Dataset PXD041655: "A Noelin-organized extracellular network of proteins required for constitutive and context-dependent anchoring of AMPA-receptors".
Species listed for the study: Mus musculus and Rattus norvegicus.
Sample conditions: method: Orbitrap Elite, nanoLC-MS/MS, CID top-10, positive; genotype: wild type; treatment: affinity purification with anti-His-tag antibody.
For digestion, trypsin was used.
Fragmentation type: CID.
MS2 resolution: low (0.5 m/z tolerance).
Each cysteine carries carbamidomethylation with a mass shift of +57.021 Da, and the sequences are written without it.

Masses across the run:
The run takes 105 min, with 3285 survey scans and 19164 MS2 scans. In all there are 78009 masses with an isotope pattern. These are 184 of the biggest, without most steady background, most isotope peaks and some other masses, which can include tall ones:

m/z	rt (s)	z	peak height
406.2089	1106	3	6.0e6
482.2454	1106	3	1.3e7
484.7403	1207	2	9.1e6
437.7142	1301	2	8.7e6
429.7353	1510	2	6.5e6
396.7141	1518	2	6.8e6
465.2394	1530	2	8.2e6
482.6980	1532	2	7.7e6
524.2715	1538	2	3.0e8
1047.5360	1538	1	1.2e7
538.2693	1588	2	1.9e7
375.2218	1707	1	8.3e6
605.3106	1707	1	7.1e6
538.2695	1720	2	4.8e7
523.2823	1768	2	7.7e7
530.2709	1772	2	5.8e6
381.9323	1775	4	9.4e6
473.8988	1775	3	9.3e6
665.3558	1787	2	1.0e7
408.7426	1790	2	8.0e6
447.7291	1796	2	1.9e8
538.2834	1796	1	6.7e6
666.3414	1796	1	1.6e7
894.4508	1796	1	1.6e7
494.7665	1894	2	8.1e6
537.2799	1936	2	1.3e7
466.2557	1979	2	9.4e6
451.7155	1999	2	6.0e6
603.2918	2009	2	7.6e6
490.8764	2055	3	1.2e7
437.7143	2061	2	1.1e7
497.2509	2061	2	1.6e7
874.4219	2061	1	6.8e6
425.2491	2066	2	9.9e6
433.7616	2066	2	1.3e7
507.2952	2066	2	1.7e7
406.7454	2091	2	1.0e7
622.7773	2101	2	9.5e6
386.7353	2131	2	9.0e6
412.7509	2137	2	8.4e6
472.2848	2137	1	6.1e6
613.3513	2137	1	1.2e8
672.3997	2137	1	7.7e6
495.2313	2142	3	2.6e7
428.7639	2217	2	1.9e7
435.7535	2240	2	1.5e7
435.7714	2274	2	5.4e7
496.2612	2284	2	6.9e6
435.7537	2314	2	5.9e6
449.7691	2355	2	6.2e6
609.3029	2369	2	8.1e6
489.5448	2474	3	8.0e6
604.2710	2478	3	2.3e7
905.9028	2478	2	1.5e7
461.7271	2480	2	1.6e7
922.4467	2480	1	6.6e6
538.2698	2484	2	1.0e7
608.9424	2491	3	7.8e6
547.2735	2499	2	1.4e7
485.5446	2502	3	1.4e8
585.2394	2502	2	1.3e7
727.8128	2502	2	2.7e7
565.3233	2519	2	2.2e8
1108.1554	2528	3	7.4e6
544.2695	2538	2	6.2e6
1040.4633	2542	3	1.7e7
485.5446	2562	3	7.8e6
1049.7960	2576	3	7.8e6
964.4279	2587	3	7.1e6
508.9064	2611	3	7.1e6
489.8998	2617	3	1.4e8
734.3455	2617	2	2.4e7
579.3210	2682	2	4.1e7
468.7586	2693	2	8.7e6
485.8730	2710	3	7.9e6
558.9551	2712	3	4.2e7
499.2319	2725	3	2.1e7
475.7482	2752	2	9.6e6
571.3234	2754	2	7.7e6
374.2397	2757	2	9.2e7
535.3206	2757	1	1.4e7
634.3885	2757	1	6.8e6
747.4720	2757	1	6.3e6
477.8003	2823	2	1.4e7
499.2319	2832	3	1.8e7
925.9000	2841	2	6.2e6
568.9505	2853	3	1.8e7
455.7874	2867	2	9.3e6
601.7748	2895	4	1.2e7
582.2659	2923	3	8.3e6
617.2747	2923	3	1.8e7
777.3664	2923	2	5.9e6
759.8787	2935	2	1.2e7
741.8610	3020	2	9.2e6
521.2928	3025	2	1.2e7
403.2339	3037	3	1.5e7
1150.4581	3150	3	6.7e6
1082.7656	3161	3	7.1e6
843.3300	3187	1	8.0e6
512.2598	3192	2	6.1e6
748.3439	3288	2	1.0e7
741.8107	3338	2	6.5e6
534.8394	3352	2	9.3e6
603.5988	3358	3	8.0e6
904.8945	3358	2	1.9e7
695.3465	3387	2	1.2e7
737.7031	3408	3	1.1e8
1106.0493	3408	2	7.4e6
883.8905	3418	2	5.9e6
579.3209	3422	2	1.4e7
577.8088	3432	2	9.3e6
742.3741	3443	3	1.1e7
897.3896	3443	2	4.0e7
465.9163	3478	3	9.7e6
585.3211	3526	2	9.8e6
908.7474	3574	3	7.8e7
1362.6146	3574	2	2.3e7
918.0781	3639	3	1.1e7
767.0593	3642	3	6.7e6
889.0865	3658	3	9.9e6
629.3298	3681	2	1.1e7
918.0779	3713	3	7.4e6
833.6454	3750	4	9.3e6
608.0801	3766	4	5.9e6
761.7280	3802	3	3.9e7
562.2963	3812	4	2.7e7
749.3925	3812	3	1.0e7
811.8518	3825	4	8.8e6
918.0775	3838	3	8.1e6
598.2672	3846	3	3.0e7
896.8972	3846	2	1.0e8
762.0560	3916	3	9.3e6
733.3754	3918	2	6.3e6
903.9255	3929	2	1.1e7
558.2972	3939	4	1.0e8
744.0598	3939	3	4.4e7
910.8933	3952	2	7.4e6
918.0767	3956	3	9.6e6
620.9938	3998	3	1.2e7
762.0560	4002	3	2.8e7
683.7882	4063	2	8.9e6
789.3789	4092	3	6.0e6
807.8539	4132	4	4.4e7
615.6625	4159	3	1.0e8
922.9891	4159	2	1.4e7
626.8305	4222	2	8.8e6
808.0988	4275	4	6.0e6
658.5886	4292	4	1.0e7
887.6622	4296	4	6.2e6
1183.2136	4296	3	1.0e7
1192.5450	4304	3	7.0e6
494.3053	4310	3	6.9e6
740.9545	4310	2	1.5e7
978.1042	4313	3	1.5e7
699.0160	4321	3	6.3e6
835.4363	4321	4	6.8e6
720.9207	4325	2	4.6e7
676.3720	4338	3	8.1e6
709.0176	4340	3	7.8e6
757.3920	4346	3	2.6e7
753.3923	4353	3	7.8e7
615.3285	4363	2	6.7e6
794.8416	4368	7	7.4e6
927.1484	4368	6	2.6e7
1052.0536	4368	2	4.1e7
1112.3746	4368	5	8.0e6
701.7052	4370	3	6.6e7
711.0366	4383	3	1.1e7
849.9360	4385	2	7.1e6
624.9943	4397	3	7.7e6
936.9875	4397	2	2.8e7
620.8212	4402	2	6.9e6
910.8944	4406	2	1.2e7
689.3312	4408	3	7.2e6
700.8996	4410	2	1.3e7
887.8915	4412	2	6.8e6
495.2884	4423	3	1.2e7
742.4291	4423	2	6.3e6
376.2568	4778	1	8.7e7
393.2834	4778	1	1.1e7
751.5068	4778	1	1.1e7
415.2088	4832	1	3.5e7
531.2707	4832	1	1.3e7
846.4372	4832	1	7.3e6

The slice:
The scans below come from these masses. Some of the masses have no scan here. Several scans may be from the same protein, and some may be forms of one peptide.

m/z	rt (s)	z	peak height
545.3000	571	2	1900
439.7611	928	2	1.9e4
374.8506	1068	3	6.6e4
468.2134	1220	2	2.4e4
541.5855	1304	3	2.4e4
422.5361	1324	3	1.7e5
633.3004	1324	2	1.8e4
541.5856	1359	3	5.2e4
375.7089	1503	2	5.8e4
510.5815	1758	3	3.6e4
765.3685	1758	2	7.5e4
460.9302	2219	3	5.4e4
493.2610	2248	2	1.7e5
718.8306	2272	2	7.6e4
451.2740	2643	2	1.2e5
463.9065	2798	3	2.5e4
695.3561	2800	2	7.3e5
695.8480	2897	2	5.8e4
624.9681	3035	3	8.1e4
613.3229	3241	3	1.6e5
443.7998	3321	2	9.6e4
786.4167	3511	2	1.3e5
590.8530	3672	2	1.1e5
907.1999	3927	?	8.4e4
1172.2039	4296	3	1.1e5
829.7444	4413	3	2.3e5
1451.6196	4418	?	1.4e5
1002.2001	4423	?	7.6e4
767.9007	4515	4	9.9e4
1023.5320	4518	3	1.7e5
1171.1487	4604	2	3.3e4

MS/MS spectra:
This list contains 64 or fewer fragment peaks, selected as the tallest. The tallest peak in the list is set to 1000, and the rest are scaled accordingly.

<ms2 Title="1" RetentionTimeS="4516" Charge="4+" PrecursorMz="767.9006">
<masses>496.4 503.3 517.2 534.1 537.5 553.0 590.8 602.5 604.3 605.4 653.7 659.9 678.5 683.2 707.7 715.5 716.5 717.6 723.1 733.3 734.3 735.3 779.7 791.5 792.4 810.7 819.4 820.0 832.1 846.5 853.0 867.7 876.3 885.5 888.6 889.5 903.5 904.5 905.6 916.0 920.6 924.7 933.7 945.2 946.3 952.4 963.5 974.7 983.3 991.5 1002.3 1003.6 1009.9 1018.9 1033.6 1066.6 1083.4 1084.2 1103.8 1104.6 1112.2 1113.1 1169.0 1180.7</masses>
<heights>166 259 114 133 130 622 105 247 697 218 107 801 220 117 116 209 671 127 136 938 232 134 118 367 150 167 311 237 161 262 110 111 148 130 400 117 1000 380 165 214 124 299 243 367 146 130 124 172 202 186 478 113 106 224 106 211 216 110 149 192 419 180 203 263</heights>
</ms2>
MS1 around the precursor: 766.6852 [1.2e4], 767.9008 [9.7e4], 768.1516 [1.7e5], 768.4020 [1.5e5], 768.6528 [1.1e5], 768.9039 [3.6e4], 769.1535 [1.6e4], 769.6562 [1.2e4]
Best candidate: IGHQELILEAVDLLCALNYGLETENLK
Probability: 99%
From: Connector enhancer of kinase suppressor of ras 2 (Cnksr2, Q80YA9)
Assignments: y4 503.3, b10^2+ 553.0, b11^2+ 602.5, y5 604.3, y5 M+1 605.4, b12^2+ 659.9, b13^2+ 716.5, y6 733.3, y6 M+1 734.3, b7 791.5, b7 M+1 792.4, y14^2+ 819.4, y7 846.5, b15^2+ 853.0, y8-H2O 885.5, b16^2+ 888.6, y8 903.5, y16^2+ 933.7, b17^2+ 945.2, b18^2+ 1002.3, b9 1033.6, y9 1066.6, b10 1104.6, b20^2+ 1112.2, y10 1180.7

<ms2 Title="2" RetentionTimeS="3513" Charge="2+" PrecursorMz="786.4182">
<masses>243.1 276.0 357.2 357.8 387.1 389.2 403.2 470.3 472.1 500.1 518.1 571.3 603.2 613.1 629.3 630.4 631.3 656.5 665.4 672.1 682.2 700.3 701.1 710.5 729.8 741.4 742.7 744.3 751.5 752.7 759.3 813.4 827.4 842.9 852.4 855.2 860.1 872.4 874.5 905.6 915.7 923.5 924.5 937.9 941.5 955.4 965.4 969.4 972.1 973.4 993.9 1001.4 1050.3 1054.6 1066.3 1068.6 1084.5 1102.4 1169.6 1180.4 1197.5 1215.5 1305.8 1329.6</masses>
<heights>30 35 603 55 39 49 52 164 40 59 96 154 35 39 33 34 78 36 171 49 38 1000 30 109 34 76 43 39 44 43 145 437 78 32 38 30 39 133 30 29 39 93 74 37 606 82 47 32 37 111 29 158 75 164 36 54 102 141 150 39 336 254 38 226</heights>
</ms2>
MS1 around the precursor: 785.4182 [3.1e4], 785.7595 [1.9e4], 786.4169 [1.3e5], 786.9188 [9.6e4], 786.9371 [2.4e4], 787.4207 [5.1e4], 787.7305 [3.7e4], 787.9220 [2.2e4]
Best candidate: IECDIQLETIPLK
Probability: 99%
From: Vacuolar protein sorting 13D (Vps13d, B1ART2)
Assignments: y3 357.2, b3 403.2, y4 470.3, b4-H2O 500.1, b4 518.1, y5 571.3, a5 603.2, b5 631.3, y11^2+ 665.4, y6 700.3, y6 M+1 701.1, y12^2+ 729.8, b6 759.3, y7 813.4, b7-NH3 855.2, b7 872.4, y8-H2O 923.5, y8 941.5, a8 973.4, b8 1001.4, y9 1054.6, b9-H2O 1084.5, b9 1102.4, y10 1169.6, b10-H2O 1197.5, b10 1215.5, y11 1329.6

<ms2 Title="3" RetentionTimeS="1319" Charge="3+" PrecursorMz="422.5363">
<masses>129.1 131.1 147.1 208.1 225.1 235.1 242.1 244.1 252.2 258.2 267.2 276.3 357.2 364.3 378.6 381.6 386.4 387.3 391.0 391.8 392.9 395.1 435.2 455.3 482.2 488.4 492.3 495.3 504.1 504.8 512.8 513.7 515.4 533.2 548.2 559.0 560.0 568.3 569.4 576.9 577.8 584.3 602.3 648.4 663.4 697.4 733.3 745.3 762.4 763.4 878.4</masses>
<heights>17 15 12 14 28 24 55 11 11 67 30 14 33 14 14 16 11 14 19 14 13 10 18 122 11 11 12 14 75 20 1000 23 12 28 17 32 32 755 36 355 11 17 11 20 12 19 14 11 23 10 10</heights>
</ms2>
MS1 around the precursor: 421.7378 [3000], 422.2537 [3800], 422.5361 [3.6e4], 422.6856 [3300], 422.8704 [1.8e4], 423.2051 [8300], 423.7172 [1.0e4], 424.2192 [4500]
Best candidate: IQDFNDEKEK
Probability: 99%
From: Vacuolar protein sorting 13D (Vps13d, B1ART2)
Assignments: b2-NH3 225.1, b2 242.1, y2-H2O 258.2, y4^2+ 267.2, b3 357.2, y7^2+ 455.3, y8^2+ 512.8, y4 533.2, y9^2+ 576.9, y5 648.4, y6 762.4, y6 M+1 763.4

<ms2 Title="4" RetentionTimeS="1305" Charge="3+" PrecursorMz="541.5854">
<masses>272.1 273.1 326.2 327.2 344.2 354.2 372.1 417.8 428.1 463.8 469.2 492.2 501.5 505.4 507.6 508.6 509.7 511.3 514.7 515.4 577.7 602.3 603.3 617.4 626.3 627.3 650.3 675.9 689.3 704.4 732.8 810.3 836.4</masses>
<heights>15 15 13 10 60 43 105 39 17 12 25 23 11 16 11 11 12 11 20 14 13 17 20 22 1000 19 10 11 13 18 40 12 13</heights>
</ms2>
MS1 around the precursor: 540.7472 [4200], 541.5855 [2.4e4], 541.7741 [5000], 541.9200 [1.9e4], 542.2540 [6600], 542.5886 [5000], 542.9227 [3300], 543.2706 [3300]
Best candidate: TGGGVPGSSSPHPGTGS[Formyl]R
Probability: 25%
Not ruled out: TGGGVPGSSSPHPGT[Formyl]GSR, probability 10%
From: Arf-GAP with GTPase, ANK repeat and PH domain-containing protein 2 (Agap2, Q3UHD9), if the peptide is right
Assignments (top candidate): a5 344.2, b5-H2O 354.2, b5 372.1, y13^3+ 417.8, b6 469.2, y13-H2O^2+ 617.4, y13^2+ 626.3, y16^2+ 732.8

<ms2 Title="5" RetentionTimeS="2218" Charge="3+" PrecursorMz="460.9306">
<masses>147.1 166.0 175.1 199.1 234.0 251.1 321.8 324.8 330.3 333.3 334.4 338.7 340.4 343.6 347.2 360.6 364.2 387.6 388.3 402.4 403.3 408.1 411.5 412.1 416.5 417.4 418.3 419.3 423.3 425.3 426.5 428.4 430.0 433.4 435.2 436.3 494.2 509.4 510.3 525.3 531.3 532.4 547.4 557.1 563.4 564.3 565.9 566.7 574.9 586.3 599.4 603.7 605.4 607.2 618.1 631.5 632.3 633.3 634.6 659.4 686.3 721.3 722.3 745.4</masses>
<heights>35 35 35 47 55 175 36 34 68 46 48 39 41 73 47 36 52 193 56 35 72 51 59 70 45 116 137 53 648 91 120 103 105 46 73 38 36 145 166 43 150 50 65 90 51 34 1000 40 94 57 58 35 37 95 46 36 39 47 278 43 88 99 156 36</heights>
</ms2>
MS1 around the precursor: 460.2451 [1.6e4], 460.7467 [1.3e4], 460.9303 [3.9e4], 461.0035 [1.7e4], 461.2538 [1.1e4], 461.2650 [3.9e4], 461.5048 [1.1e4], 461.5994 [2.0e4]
Best candidate: IHINEDKISALK
Probability: 99%
From: Vacuolar protein sorting 13D (Vps13d, B1ART2)
Assignments: y1 147.1, b2 251.1, b3 364.2, y7^2+ 387.6, y4 418.3, y4 M+1 419.3, y11^3+ 423.3, y9^2+ 509.4, y5 531.3, y5 M+1 532.4, y10^2+ 565.9, b5 607.2, y11^2+ 634.6, y6 659.4, b6 722.3

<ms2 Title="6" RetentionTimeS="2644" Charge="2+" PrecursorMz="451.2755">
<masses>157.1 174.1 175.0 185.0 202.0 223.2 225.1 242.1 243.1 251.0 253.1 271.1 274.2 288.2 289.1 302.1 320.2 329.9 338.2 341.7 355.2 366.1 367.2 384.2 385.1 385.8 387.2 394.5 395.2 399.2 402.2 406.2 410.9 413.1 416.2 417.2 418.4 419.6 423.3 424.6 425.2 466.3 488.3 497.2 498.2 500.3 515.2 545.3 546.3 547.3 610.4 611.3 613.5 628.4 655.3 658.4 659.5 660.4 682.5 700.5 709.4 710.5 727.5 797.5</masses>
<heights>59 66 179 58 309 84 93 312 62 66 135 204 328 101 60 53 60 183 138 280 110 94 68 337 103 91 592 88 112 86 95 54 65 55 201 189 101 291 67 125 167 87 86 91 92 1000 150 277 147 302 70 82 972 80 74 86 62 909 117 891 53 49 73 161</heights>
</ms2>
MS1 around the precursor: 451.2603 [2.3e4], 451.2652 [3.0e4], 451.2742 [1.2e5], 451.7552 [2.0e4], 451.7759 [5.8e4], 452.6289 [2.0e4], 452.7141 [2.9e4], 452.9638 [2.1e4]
Best candidate: NSSLLLVR
Probability: 99%
From: Vacuolar protein sorting 13D (Vps13d, B1ART2)
Assignments: y1-H2O 157.1, a2 174.1, y1 175.0, b2-NH3 185.0, b2 202.0, b3-H2O 271.1, y2 274.2, b3 289.1, b4-H2O 384.2, y3 387.2, y7^2+ 394.5, b4 402.2, b5-H2O 497.2, b5-NH3 498.2, y4 500.3, b5 515.2, b6-H2O 610.4, b6-NH3 611.3, y5 613.5, b6 628.4, y6 700.5, b7-H2O 709.4, b7 727.5

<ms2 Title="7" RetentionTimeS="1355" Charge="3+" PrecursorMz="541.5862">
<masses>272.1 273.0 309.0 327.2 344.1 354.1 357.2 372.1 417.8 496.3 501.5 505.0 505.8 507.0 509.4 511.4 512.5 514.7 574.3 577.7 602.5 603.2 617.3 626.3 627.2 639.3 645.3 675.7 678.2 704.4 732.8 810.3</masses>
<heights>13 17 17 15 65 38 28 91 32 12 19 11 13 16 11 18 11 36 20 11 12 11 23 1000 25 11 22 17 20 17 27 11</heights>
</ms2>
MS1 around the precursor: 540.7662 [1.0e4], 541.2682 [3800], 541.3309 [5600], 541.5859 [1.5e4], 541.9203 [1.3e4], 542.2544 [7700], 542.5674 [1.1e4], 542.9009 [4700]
Best candidate: TGGGVPGSSSPHPGTGS[Formyl]R
Probability: 10%
Not ruled out: TGGGVPGSSS[Formyl]PHPGTGSR, probability 10%; TGGGVPGSS[Formyl]SPHPGTGSR, probability 10%; TGGGVPGSSSPHPGT[Formyl]GSR, probability 5%
From: Arf-GAP with GTPase, ANK repeat and PH domain-containing protein 2 (Agap2, Q3UHD9), if the peptide is right
Assignments (top candidate): a5 344.1, b5-H2O 354.1, b5 372.1, y13^3+ 417.8, y13-H2O^2+ 617.3, y13^2+ 626.3, y16^2+ 732.8

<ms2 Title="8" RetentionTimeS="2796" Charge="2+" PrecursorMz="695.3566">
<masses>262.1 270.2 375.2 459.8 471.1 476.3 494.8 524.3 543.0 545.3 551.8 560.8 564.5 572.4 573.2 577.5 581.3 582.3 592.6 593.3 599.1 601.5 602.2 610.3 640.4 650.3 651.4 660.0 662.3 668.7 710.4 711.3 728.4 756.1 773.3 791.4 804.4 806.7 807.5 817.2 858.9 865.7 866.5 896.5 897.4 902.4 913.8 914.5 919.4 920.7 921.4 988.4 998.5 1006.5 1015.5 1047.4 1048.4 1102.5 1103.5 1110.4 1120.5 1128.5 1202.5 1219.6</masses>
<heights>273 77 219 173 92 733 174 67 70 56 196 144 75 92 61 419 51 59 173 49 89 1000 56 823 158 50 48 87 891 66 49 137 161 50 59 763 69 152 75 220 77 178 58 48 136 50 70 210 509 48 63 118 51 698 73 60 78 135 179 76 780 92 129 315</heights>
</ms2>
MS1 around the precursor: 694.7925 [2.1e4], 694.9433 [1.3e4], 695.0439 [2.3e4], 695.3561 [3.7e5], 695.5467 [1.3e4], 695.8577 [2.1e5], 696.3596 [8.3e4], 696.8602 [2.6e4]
Best candidate: AVVNSQEWTLSR
Probability: 99%
From: Arf-GAP with GTPase, ANK repeat and PH domain-containing protein 2 (Agap2, Q3UHD9)
Assignments: y2 262.1, b3 270.2, y3 375.2, b5 471.1, y4 476.3, y8-H2O^2+ 494.8, y9-H2O^2+ 551.8, y9^2+ 560.8, b6-H2O 581.3, b6-NH3 582.3, y10-H2O^2+ 601.5, y10^2+ 610.3, y11^2+ 660.0, y5 662.3, b7-H2O 710.4, b7-NH3 711.3, b7 728.4, y6 791.4, b8-H2O 896.5, b8-NH3 897.4, y7-NH3 902.4, b8 914.5, y7 919.4, y8-H2O 988.4, b9-NH3 998.5, y8 1006.5, b9 1015.5, y9-H2O 1102.5, y9-NH3 1103.5, b10-H2O 1110.4, y9 1120.5, b10 1128.5, y10-NH3 1202.5, y10 1219.6

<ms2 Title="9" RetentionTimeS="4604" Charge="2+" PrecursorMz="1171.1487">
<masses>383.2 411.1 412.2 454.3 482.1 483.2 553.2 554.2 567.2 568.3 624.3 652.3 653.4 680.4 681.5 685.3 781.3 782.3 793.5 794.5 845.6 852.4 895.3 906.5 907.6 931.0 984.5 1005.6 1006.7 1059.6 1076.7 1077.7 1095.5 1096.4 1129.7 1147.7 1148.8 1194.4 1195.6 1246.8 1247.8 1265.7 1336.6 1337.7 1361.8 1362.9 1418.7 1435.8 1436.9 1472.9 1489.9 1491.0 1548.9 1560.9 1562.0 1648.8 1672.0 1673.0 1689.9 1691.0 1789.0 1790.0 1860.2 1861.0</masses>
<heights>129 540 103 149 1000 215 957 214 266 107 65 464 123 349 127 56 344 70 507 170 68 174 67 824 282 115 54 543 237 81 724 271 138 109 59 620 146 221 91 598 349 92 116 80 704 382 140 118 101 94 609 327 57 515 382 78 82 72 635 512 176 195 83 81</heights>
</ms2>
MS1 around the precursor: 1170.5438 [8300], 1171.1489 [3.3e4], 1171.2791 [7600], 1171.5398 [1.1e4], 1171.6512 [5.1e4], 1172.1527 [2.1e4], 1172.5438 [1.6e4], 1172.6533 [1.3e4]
Best candidate: [Gln->pyro-Glu]-QLWAAVEAQDVAAVLLLLAHAR
Probability: 99%
From: Arf-GAP with GTPase, ANK repeat and PH domain-containing protein 2 (Agap2, Q3UHD9)
Assignments: y3 or a3 383.2, b3 411.1, b3 M+1 412.2, y4 454.3, b4 482.1, b4 M+1 483.2, b5 553.2, b5 M+1 554.2, y5 567.2, y5 M+1 568.3, a6 624.3, b6 652.3, b6 M+1 653.4, y6 680.4, y6 M+1 681.5, b7 781.3, b7 M+1 782.3, y7 793.5, y7 M+1 794.5, y16^2+ 845.6, b8 852.4, y17^2+ 895.3, y8 906.5, y8 M+1 907.6, y18^2+ 931.0, y9 1005.6, y9 M+1 1006.7, y10-NH3 or y20^2+ 1059.6, y10 1076.7, y10 M+1 1077.7, b10 1095.5, b10 M+1 1096.4, y11-H2O 1129.7, y11 1147.7, y11 M+1 1148.8, b11 1194.4, b11 M+1 1195.6, y12 1246.8, y12 M+1 1247.8, b12 1265.7, b13 1336.6, b13 M+1 1337.7, y13 1361.8, y13 M+1 1362.9, b14-NH3 1418.7, b14 1435.8, b14 M+1 1436.9, y14-NH3 1472.9, y14 1489.9, y14 M+1 1491.0, b15 1548.9, y15 1560.9, y15 M+1 1562.0, y16-H2O 1672.0, y16 1689.9, y16 M+1 1691.0, y17 1789.0, y17 M+1 1790.0, y18 1860.2, y18 M+1 1861.0

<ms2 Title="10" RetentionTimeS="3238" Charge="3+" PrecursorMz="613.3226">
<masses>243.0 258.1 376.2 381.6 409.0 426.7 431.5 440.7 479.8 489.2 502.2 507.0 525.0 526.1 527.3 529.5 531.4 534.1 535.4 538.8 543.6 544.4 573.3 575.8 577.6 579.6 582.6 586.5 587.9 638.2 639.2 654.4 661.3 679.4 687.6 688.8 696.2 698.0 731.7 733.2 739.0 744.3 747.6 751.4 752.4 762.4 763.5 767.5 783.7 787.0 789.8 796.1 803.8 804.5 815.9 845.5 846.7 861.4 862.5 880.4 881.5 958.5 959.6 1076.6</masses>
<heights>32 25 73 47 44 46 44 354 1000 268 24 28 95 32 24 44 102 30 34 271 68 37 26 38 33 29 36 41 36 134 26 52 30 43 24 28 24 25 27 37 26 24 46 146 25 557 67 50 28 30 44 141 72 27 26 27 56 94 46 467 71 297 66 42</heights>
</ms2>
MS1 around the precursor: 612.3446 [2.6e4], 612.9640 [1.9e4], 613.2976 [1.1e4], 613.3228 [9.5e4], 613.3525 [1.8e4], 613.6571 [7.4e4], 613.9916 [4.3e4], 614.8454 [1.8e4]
Best candidate: SHHYILEPVCASALLK
Probability: 99%
From: Vacuolar protein sorting 13D (Vps13d, B1ART2)
Assignments: b7^2+ 440.7, y9^2+ 479.8, b8^2+ 489.2, y5 531.4, b9^2+ or y14^3+ 538.8, y10^2+ 544.4, b5 638.2, b5 M+1 639.2, b11^2+ 654.4, y13^2+ 739.0, y7-H2O 744.3, b6 751.4, b6 M+1 752.4, y7 762.4, y7 M+1 763.5, b14^2+ 789.8, y8 861.4, b7 880.4, b7 M+1 881.5, y9 958.5, b9 1076.6

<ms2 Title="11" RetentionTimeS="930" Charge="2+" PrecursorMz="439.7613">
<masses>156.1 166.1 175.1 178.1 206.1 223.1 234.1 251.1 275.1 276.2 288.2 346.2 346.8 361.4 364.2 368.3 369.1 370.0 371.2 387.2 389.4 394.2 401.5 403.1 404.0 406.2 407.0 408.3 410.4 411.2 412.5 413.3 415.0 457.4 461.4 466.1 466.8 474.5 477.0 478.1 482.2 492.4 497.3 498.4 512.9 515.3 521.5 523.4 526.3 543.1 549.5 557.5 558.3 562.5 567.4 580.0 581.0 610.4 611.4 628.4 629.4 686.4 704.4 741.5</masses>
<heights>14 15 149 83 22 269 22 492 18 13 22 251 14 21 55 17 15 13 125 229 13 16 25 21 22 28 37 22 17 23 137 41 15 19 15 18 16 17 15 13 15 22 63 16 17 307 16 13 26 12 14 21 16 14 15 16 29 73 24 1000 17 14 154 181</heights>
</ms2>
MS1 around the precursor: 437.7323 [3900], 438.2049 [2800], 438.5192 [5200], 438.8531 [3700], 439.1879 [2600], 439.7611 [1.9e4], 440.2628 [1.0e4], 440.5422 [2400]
Best candidate: HLLKPDR
Probability: 99%
From: Arf-GAP with GTPase, ANK repeat and PH domain-containing protein 2 (Agap2, Q3UHD9) (or a close relative)
Assignments: y1 175.1, a2 223.1, b2-NH3 234.1, b2 251.1, b3-H2O 346.2, b3 364.2, y6^2+ 371.2, y3 387.2, b4 492.4, y4-H2O 497.3, y4-H2O M+1 498.4, y4 515.3, y5-H2O 610.4, y5 628.4, y5 M+1 629.4, b6 704.4, y6 741.5

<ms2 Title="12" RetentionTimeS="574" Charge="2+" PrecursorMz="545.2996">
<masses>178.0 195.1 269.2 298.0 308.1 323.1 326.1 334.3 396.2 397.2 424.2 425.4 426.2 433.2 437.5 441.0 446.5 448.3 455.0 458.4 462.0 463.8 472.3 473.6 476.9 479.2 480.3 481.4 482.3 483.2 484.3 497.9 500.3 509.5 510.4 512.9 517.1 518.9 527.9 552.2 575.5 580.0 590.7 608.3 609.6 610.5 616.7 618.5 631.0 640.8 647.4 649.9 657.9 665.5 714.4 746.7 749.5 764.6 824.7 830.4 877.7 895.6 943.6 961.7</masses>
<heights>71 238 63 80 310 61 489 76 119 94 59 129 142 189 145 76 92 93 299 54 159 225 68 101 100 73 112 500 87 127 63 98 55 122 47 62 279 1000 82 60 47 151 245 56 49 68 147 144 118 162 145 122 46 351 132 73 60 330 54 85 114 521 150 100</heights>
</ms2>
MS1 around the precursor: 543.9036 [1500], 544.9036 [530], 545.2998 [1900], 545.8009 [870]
Best candidate: GHMVGKPVHK
Probability: 99%
From: Connector enhancer of kinase suppressor of ras 2 (Cnksr2, Q80YA9)
Assignments: b2 195.1, a3 298.0, b3-H2O 308.1, b3 326.1, y8^2+ 448.3, b9^2+ 472.3, y4 480.3, y9^2+ 517.1, y5 608.3, y6 665.5, y7 764.6, y8 895.6, b9 943.6

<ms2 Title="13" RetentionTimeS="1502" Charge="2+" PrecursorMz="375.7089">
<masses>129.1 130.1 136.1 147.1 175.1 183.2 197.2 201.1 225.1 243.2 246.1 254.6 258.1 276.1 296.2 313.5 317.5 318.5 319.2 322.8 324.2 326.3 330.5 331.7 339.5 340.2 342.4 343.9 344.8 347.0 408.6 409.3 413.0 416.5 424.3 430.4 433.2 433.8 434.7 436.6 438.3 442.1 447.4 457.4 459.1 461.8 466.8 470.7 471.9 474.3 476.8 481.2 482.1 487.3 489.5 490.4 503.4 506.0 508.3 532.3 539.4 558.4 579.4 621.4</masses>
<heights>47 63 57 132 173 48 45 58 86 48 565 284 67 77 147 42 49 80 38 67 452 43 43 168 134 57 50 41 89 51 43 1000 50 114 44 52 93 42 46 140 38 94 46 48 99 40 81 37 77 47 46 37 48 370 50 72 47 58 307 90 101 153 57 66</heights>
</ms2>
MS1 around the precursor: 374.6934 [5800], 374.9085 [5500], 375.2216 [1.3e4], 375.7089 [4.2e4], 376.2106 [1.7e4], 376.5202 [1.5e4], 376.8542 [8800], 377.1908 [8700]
Best candidate: NGGLYVK
Probability: 85%
Not ruled out: GNFSVVK, probability 5%
From: Uncharacterized aarF domain-containing protein kinase 5 (Adck5, Q80V03)
Assignments (top candidate): y1-H2O 129.1, y1-NH3 130.1, immonium Y 136.1, y1 147.1, a3 201.1, y2 246.1, b4-H2O 324.2, y3 409.3, b5-H2O 487.3, y5 579.4

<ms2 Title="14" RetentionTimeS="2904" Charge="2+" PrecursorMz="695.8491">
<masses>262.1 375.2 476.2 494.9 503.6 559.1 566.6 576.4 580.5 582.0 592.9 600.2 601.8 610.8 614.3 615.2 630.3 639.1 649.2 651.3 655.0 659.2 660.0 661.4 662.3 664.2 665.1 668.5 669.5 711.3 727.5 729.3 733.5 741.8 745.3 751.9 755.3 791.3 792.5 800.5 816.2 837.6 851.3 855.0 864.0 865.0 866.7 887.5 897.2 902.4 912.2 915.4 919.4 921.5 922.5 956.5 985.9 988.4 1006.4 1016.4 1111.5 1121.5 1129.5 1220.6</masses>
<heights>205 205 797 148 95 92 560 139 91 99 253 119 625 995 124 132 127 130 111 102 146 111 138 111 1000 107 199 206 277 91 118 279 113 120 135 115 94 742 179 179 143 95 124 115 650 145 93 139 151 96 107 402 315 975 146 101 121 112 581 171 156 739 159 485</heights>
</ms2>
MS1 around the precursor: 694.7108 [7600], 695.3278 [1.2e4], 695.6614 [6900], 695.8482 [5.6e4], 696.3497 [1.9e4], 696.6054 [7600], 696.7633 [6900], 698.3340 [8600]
Relative to scan 8, this peptide measures about 0.99 Da heavier. Shared peaks include scan 8's y2, y3, y4, y5, y6, y7, y8 and y10^2+.
Best candidate: AVVN[Deamidated]SQEWTLSR
Probability: 99%
From: Arf-GAP with GTPase, ANK repeat and PH domain-containing protein 2 (Agap2, Q3UHD9)
Assignments: y2 262.1, y3 375.2, y4 476.2, b6 600.2, y10^2+ 610.8, y5 662.3, b7-H2O 711.3, b7 729.3, y6 791.3, y6 M+1 792.5, b8 915.4, y7 919.4, y8-H2O or a9 988.4, y8 1006.4, b9 1016.4, b10-H2O 1111.5, y9 1121.5, b10 1129.5, y10 1220.6

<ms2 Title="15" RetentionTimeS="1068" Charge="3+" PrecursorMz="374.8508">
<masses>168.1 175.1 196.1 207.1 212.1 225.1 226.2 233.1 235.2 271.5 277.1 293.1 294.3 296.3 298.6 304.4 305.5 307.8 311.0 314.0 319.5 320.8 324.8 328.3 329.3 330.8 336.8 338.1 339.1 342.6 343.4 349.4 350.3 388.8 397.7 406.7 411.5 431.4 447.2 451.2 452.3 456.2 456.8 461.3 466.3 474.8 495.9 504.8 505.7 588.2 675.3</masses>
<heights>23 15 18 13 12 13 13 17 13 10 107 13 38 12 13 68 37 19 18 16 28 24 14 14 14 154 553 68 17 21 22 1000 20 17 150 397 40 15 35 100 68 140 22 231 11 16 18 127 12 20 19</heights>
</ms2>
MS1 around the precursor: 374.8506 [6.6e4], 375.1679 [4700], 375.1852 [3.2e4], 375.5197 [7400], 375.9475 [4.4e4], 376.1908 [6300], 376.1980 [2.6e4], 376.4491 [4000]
Best candidate: NPVHSHFER
Probability: 99%
From: Vacuolar protein sorting 13D (Vps13d, B1ART2)
Assignments: b6^2+ 336.8, y6-H2O^2+ 397.7, y6^2+ 406.7, y7-H2O^2+ 447.2, y3 451.2, y7^2+ 456.2, y8^2+ 504.8, y4 588.2

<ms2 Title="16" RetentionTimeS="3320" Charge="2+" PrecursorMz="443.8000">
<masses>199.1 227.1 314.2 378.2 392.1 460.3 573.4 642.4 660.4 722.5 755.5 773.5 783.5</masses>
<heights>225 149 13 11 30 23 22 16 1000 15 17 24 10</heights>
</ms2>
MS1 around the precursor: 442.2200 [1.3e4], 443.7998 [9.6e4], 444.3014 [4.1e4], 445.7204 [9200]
Best candidate: LISLTLVK
Probability: 99%
From: Arf-GAP with GTPase, ANK repeat and PH domain-containing protein 2 (Agap2, Q3UHD9)
Assignments: a2 199.1, b2 227.1, b3 314.2, y4 460.3, y5 573.4, y6-H2O 642.4, y6 660.4, b7-H2O 722.5, y7-H2O 755.5, y7 773.5

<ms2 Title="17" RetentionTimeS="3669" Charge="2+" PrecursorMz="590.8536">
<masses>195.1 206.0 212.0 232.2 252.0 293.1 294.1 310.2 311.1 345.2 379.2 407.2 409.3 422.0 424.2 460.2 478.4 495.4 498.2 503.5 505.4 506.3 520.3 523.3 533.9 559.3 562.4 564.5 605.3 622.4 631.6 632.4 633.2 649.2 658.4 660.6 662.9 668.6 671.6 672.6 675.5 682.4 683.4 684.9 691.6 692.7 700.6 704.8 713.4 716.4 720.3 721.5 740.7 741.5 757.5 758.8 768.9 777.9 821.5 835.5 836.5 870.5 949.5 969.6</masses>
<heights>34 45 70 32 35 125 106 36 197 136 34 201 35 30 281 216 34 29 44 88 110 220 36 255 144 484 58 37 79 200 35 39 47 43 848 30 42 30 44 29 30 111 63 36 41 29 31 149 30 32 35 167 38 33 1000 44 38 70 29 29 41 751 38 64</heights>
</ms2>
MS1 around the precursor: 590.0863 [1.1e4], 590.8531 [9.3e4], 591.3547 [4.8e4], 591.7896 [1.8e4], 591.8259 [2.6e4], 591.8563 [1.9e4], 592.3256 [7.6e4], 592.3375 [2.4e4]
Best candidate: NPVLVVVDLGR
Probability: 99%
From: Vacuolar protein sorting 13D (Vps13d, B1ART2)
Assignments: b2-NH3 195.1, b2 212.0, y2 232.2, b3-H2O 293.1, b3 311.1, y3 345.2, y7^2+ 379.2, b4-NH3 407.2, b4 424.2, y4 460.2, a5 495.4, b5-H2O 505.4, b5-NH3 506.3, b5 523.3, y10^2+ 533.9, y5 559.3, b6 622.4, y6 658.4, b7 721.5, y7 757.5, b8 836.5, y8 870.5, b9 949.5, y9 969.6

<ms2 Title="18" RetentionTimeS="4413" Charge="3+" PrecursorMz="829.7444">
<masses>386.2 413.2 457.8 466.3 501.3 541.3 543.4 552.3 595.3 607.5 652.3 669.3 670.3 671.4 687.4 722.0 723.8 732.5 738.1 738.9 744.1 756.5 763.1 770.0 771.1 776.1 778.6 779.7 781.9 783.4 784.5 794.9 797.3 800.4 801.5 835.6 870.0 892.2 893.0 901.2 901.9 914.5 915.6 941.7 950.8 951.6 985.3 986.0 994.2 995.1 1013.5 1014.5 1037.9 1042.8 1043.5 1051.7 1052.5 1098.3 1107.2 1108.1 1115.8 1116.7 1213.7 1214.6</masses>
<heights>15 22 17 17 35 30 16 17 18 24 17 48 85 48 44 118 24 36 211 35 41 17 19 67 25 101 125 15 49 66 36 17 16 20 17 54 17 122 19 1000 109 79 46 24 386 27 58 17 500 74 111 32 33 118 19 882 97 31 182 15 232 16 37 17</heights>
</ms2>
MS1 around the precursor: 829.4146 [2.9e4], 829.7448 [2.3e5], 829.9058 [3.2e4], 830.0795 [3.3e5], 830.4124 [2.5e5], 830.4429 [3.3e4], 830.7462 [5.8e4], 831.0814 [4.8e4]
Best candidate: GSLQDSVMNLTQSIVMLEQHTR
Probability: 99%
From: Vacuolar protein sorting 13D (Vps13d, B1ART2)
Assignments: y3 413.2, b5 501.3, y4 541.3, y10^2+ 607.5, b7-H2O 669.3, y5 670.3, b7 687.4, y12^2+ 722.0, b14^2+ or y19-H2O^3+ 738.1, y20-H2O^3+ or y20-NH3^3+ 776.1, y13^2+ or b15-H2O^2+ 778.6, y20^3+ 781.9, y6 783.4, y6 M+1 784.5, y14^2+ 835.6, y15-H2O^2+ 892.2, y15^2+ 901.2, y16^2+ 950.8, y17^2+ 994.2, y8 1013.5, y8 M+1 1014.5, b19^2+ 1037.9, y18-H2O^2+ or y18-NH3^2+ 1042.8, y18^2+ 1051.7, y19^2+ 1115.8, y10 1213.7, y10 M+1 1214.6

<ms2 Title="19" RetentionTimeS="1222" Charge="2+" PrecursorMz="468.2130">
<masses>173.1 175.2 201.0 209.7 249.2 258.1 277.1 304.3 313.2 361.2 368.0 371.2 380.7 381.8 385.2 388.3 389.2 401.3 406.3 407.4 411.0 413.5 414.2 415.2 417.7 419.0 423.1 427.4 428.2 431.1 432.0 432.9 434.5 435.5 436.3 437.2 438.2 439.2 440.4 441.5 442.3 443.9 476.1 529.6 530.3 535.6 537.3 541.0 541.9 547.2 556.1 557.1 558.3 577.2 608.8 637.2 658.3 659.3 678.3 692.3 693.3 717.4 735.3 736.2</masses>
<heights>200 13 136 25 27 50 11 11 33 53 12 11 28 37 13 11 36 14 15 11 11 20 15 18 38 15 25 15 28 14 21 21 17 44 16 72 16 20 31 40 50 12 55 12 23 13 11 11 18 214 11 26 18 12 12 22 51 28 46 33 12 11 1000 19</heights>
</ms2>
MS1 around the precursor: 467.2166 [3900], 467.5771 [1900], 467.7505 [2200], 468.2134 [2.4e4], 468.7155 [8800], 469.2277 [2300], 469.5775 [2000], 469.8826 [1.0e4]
Best candidate: TVGMADGER
Probability: 99%
From: Vacuolar protein sorting 13D (Vps13d, B1ART2)
Assignments: a2 173.1, b2 201.0, b3 258.1, y3 361.2, b4 389.2, y8^2+ 417.7, b5-H2O 442.3, y5-NH3 530.3, y5 547.2, b6-H2O 557.1, y6 678.3, y7 735.3, y7 M+1 736.2

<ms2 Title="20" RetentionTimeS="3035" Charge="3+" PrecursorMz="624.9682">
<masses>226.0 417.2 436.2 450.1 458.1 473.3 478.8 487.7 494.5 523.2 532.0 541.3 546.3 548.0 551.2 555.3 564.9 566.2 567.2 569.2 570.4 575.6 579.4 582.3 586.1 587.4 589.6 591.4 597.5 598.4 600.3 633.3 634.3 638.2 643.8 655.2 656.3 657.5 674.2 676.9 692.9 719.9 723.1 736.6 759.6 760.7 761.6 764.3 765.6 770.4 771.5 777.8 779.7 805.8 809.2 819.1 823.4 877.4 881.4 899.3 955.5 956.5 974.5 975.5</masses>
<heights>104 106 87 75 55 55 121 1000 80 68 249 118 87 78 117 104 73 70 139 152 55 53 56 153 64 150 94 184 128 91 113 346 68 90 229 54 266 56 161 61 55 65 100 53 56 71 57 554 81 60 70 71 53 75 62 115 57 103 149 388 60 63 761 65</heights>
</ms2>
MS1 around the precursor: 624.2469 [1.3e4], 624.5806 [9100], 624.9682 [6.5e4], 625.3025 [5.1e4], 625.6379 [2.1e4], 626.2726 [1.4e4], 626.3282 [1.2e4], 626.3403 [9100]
Best candidate: EKDDVSPQPLMTDLER
Probability: 99%
From: Vacuolar protein sorting 13D (Vps13d, B1ART2)
Assignments: y3 417.2, b8^2+ 450.1, y8-H2O^2+ 478.8, y8^2+ 487.7, b10-H2O^2+ 546.3, b10^2+ 555.3, b5-H2O 569.2, b5-H2O M+1 570.4, y10-H2O^2+ 591.4, y10^2+ 600.3, y5 633.3, y5 M+1 634.3, y11^2+ 643.8, b6-H2O 656.3, b6-H2O M+1 657.5, b6 674.2, y6 764.3, y7 877.4, b8-H2O 881.4, b8 899.3, y8-H2O 956.5, y8 974.5, y8 M+1 975.5

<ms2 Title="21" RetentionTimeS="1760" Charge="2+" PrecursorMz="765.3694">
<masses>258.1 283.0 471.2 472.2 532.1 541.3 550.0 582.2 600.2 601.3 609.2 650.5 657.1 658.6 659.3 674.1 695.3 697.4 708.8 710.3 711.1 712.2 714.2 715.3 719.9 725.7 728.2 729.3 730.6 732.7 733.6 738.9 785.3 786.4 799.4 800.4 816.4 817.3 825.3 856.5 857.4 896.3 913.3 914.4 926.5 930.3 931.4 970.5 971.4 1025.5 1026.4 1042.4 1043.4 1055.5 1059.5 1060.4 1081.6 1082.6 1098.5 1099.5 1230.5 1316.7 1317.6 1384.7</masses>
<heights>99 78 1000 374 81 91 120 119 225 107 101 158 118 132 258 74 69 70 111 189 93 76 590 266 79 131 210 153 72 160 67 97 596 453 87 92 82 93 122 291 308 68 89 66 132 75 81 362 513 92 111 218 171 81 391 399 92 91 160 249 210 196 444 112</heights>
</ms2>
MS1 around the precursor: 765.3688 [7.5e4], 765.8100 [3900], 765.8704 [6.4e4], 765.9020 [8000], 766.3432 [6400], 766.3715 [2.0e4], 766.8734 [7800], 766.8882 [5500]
Best candidate: NVSMQNAANEPVQK
Probability: 99%
From: Vacuolar protein sorting 13D (Vps13d, B1ART2)
Assignments: y2-NH3 258.1, b3-H2O 283.0, y4 471.2, y4 M+1 472.2, a5 532.1, y10^2+ 550.0, y5-H2O 582.2, y5 600.2, y5 M+1 601.3, b6-NH3 657.1, b6 674.1, y6-NH3 697.4, y6 714.2, y6 M+1 715.3, b7-NH3 728.2, y7 785.3, b8-NH3 799.4, b8 816.4, y8 856.5, b9-NH3 913.3, b9-NH3 M+1 914.4, b9 930.3, y9 970.5, b10-NH3 1042.4, b10-NH3 M+1 1043.4, b10 1059.5, y10-NH3 1081.6, y10 1098.5, y12 1316.7

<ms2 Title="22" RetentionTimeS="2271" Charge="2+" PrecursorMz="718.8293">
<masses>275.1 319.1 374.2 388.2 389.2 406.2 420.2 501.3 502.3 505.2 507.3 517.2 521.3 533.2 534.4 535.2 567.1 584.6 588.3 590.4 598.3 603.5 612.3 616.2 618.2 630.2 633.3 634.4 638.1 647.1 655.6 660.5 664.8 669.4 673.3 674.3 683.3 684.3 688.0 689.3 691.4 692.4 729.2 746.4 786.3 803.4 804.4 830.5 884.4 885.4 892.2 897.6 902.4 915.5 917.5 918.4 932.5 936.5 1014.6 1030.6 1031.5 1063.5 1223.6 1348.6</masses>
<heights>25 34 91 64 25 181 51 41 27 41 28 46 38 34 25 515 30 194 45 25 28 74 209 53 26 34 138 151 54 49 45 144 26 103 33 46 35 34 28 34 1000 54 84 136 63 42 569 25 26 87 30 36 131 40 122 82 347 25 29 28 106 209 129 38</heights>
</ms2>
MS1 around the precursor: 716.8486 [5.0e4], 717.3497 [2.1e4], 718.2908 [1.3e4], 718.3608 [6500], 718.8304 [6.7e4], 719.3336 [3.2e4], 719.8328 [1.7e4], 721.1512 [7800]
Best candidate: VNCMQLGVESSGR
Probability: 99%
From: Vacuolar protein sorting 13D (Vps13d, B1ART2)
Assignments: y3 319.1, b3 374.2, y4-H2O 388.2, y4 406.2, b4 505.2, y5-H2O 517.2, y5 535.2, y11^2+ 612.3, b5 633.3, y6 634.4, y12-H2O^2+ 660.5, y12^2+ 669.4, y7-H2O 673.3, y7-NH3 674.3, y7 691.4, y7 M+1 692.4, b6 746.4, b7-NH3 786.3, b7 803.4, y8 804.4, b8-H2O 884.4, b8-NH3 885.4, b8 902.4, y9-NH3 915.5, y9 932.5, b9 1031.5, y10 1063.5, y11 1223.6

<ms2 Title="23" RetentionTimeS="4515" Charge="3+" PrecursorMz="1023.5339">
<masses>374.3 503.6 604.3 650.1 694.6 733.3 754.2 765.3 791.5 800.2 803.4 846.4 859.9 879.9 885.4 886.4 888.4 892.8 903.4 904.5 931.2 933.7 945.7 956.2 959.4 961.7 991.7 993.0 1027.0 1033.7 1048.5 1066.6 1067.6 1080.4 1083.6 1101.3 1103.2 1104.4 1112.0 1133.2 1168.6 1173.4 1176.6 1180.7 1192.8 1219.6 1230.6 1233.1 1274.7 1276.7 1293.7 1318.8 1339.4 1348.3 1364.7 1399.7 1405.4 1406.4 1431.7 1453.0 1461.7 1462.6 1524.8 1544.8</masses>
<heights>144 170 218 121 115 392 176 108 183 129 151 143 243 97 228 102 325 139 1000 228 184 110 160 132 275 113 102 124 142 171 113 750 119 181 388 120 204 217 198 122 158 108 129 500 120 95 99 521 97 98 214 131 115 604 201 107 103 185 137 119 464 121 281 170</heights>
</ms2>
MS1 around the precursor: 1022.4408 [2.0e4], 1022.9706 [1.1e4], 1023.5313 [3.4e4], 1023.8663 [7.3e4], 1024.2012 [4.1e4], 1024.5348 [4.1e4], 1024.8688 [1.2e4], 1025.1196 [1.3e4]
Same neutral mass as scan 1, at another charge and at about the same time. Recurring here: scan 1's b20^2+, y5, y6, y7, y8, y9, y10 and y16^2+.
Best candidate: IGHQELILEAVDLLCALNYGLETENLK
Probability: 99%
From: Connector enhancer of kinase suppressor of ras 2 (Cnksr2, Q80YA9)
Assignments: y3 374.3, y5 604.3, y6 733.3, b7 791.5, y7 846.4, y8-H2O 885.4, y8-H2O M+1 886.4, b16^2+ 888.4, y8 903.4, y16^2+ 933.7, b18-H2O^2+ 993.0, y9-H2O 1048.5, y9 1066.6, y9 M+1 1067.6, b20-H2O^2+ 1103.2, b20^2+ 1112.0, b21^2+ 1168.6, y10 1180.7, b22^2+ 1233.1, b23-H2O^2+ 1274.7, y11 1293.7, b12 1318.8, b24-H2O^2+ 1339.4, b24^2+ 1348.3, y12 1364.7, b25^2+ 1405.4, b13 1431.7, b26^2+ 1461.7, y13 1524.8, b14 1544.8

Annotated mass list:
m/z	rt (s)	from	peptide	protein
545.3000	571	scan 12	GHMVGKPVHK	Cnksr2
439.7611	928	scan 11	HLLKPDR	Agap2 (or a close relative)
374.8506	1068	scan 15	NPVHSHFER	Vps13d
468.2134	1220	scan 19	TVGMADGER	Vps13d
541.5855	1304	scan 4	TGGGVPGSSSPHPGTGS[Formyl]R (only a guess)	Agap2, if the peptide is right
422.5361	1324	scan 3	IQDFNDEKEK	Vps13d
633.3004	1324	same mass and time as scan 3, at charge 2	IQDFNDEKEK	Vps13d
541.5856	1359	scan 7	TGGGVPGSSSPHPGTGS[Formyl]R (only a guess)	Agap2, if the peptide is right
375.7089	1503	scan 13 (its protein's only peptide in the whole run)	NGGLYVK	Adck5 (rests on one peptide)
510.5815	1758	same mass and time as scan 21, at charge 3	NVSMQNAANEPVQK	Vps13d
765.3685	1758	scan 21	NVSMQNAANEPVQK	Vps13d
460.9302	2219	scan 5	IHINEDKISALK	Vps13d
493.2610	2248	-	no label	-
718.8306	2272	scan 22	VNCMQLGVESSGR	Vps13d
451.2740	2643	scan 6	NSSLLLVR	Vps13d
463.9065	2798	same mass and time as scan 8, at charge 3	AVVNSQEWTLSR	Agap2
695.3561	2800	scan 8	AVVNSQEWTLSR	Agap2
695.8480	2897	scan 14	AVVN[Deamidated]SQEWTLSR	Agap2
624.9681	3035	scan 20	EKDDVSPQPLMTDLER	Vps13d
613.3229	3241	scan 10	SHHYILEPVCASALLK	Vps13d
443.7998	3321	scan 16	LISLTLVK	Agap2
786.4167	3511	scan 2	IECDIQLETIPLK	Vps13d
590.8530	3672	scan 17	NPVLVVVDLGR	Vps13d
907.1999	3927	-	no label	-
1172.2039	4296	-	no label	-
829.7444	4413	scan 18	GSLQDSVMNLTQSIVMLEQHTR	Vps13d
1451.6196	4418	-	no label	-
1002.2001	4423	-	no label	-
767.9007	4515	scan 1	IGHQELILEAVDLLCALNYGLETENLK	Cnksr2
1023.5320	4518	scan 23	IGHQELILEAVDLLCALNYGLETENLK	Cnksr2
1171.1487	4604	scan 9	[Gln->pyro-Glu]-QLWAAVEAQDVAAVLLLLAHAR	Agap2

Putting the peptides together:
- Scans 1, 12 and 23: 2 peptides of Connector enhancer of kinase suppressor of ras 2 (Cnksr2, Q80YA9). These scans cover residues 60-86 and 377-386 of its 1032 residues.
- Scans 2, 3, 5, 6, 10, 15, 17, 18, 19, 20, 21 and 22: 12 peptides of Vacuolar protein sorting 13D (Vps13d, B1ART2). These scans cover residues 94-103, 179-192, 235-250, 266-278, 545-552, 617-625, 729-739, 885-896, 926-947, 962-974, 1134-1149 and 1181-1189 of its 4390 residues.
- Scans 8, 9, 11, 14 and 16: 4 peptides of Arf-GAP with GTPase, ANK repeat and PH domain-containing protein 2 (Agap2, Q3UHD9). These scans cover residues 16-23, 385-396, 789-795 and 1051-1072 of its 1186 residues. 1 of the peptides could also come from a close relative. Scans 4 and 7 may belong here too.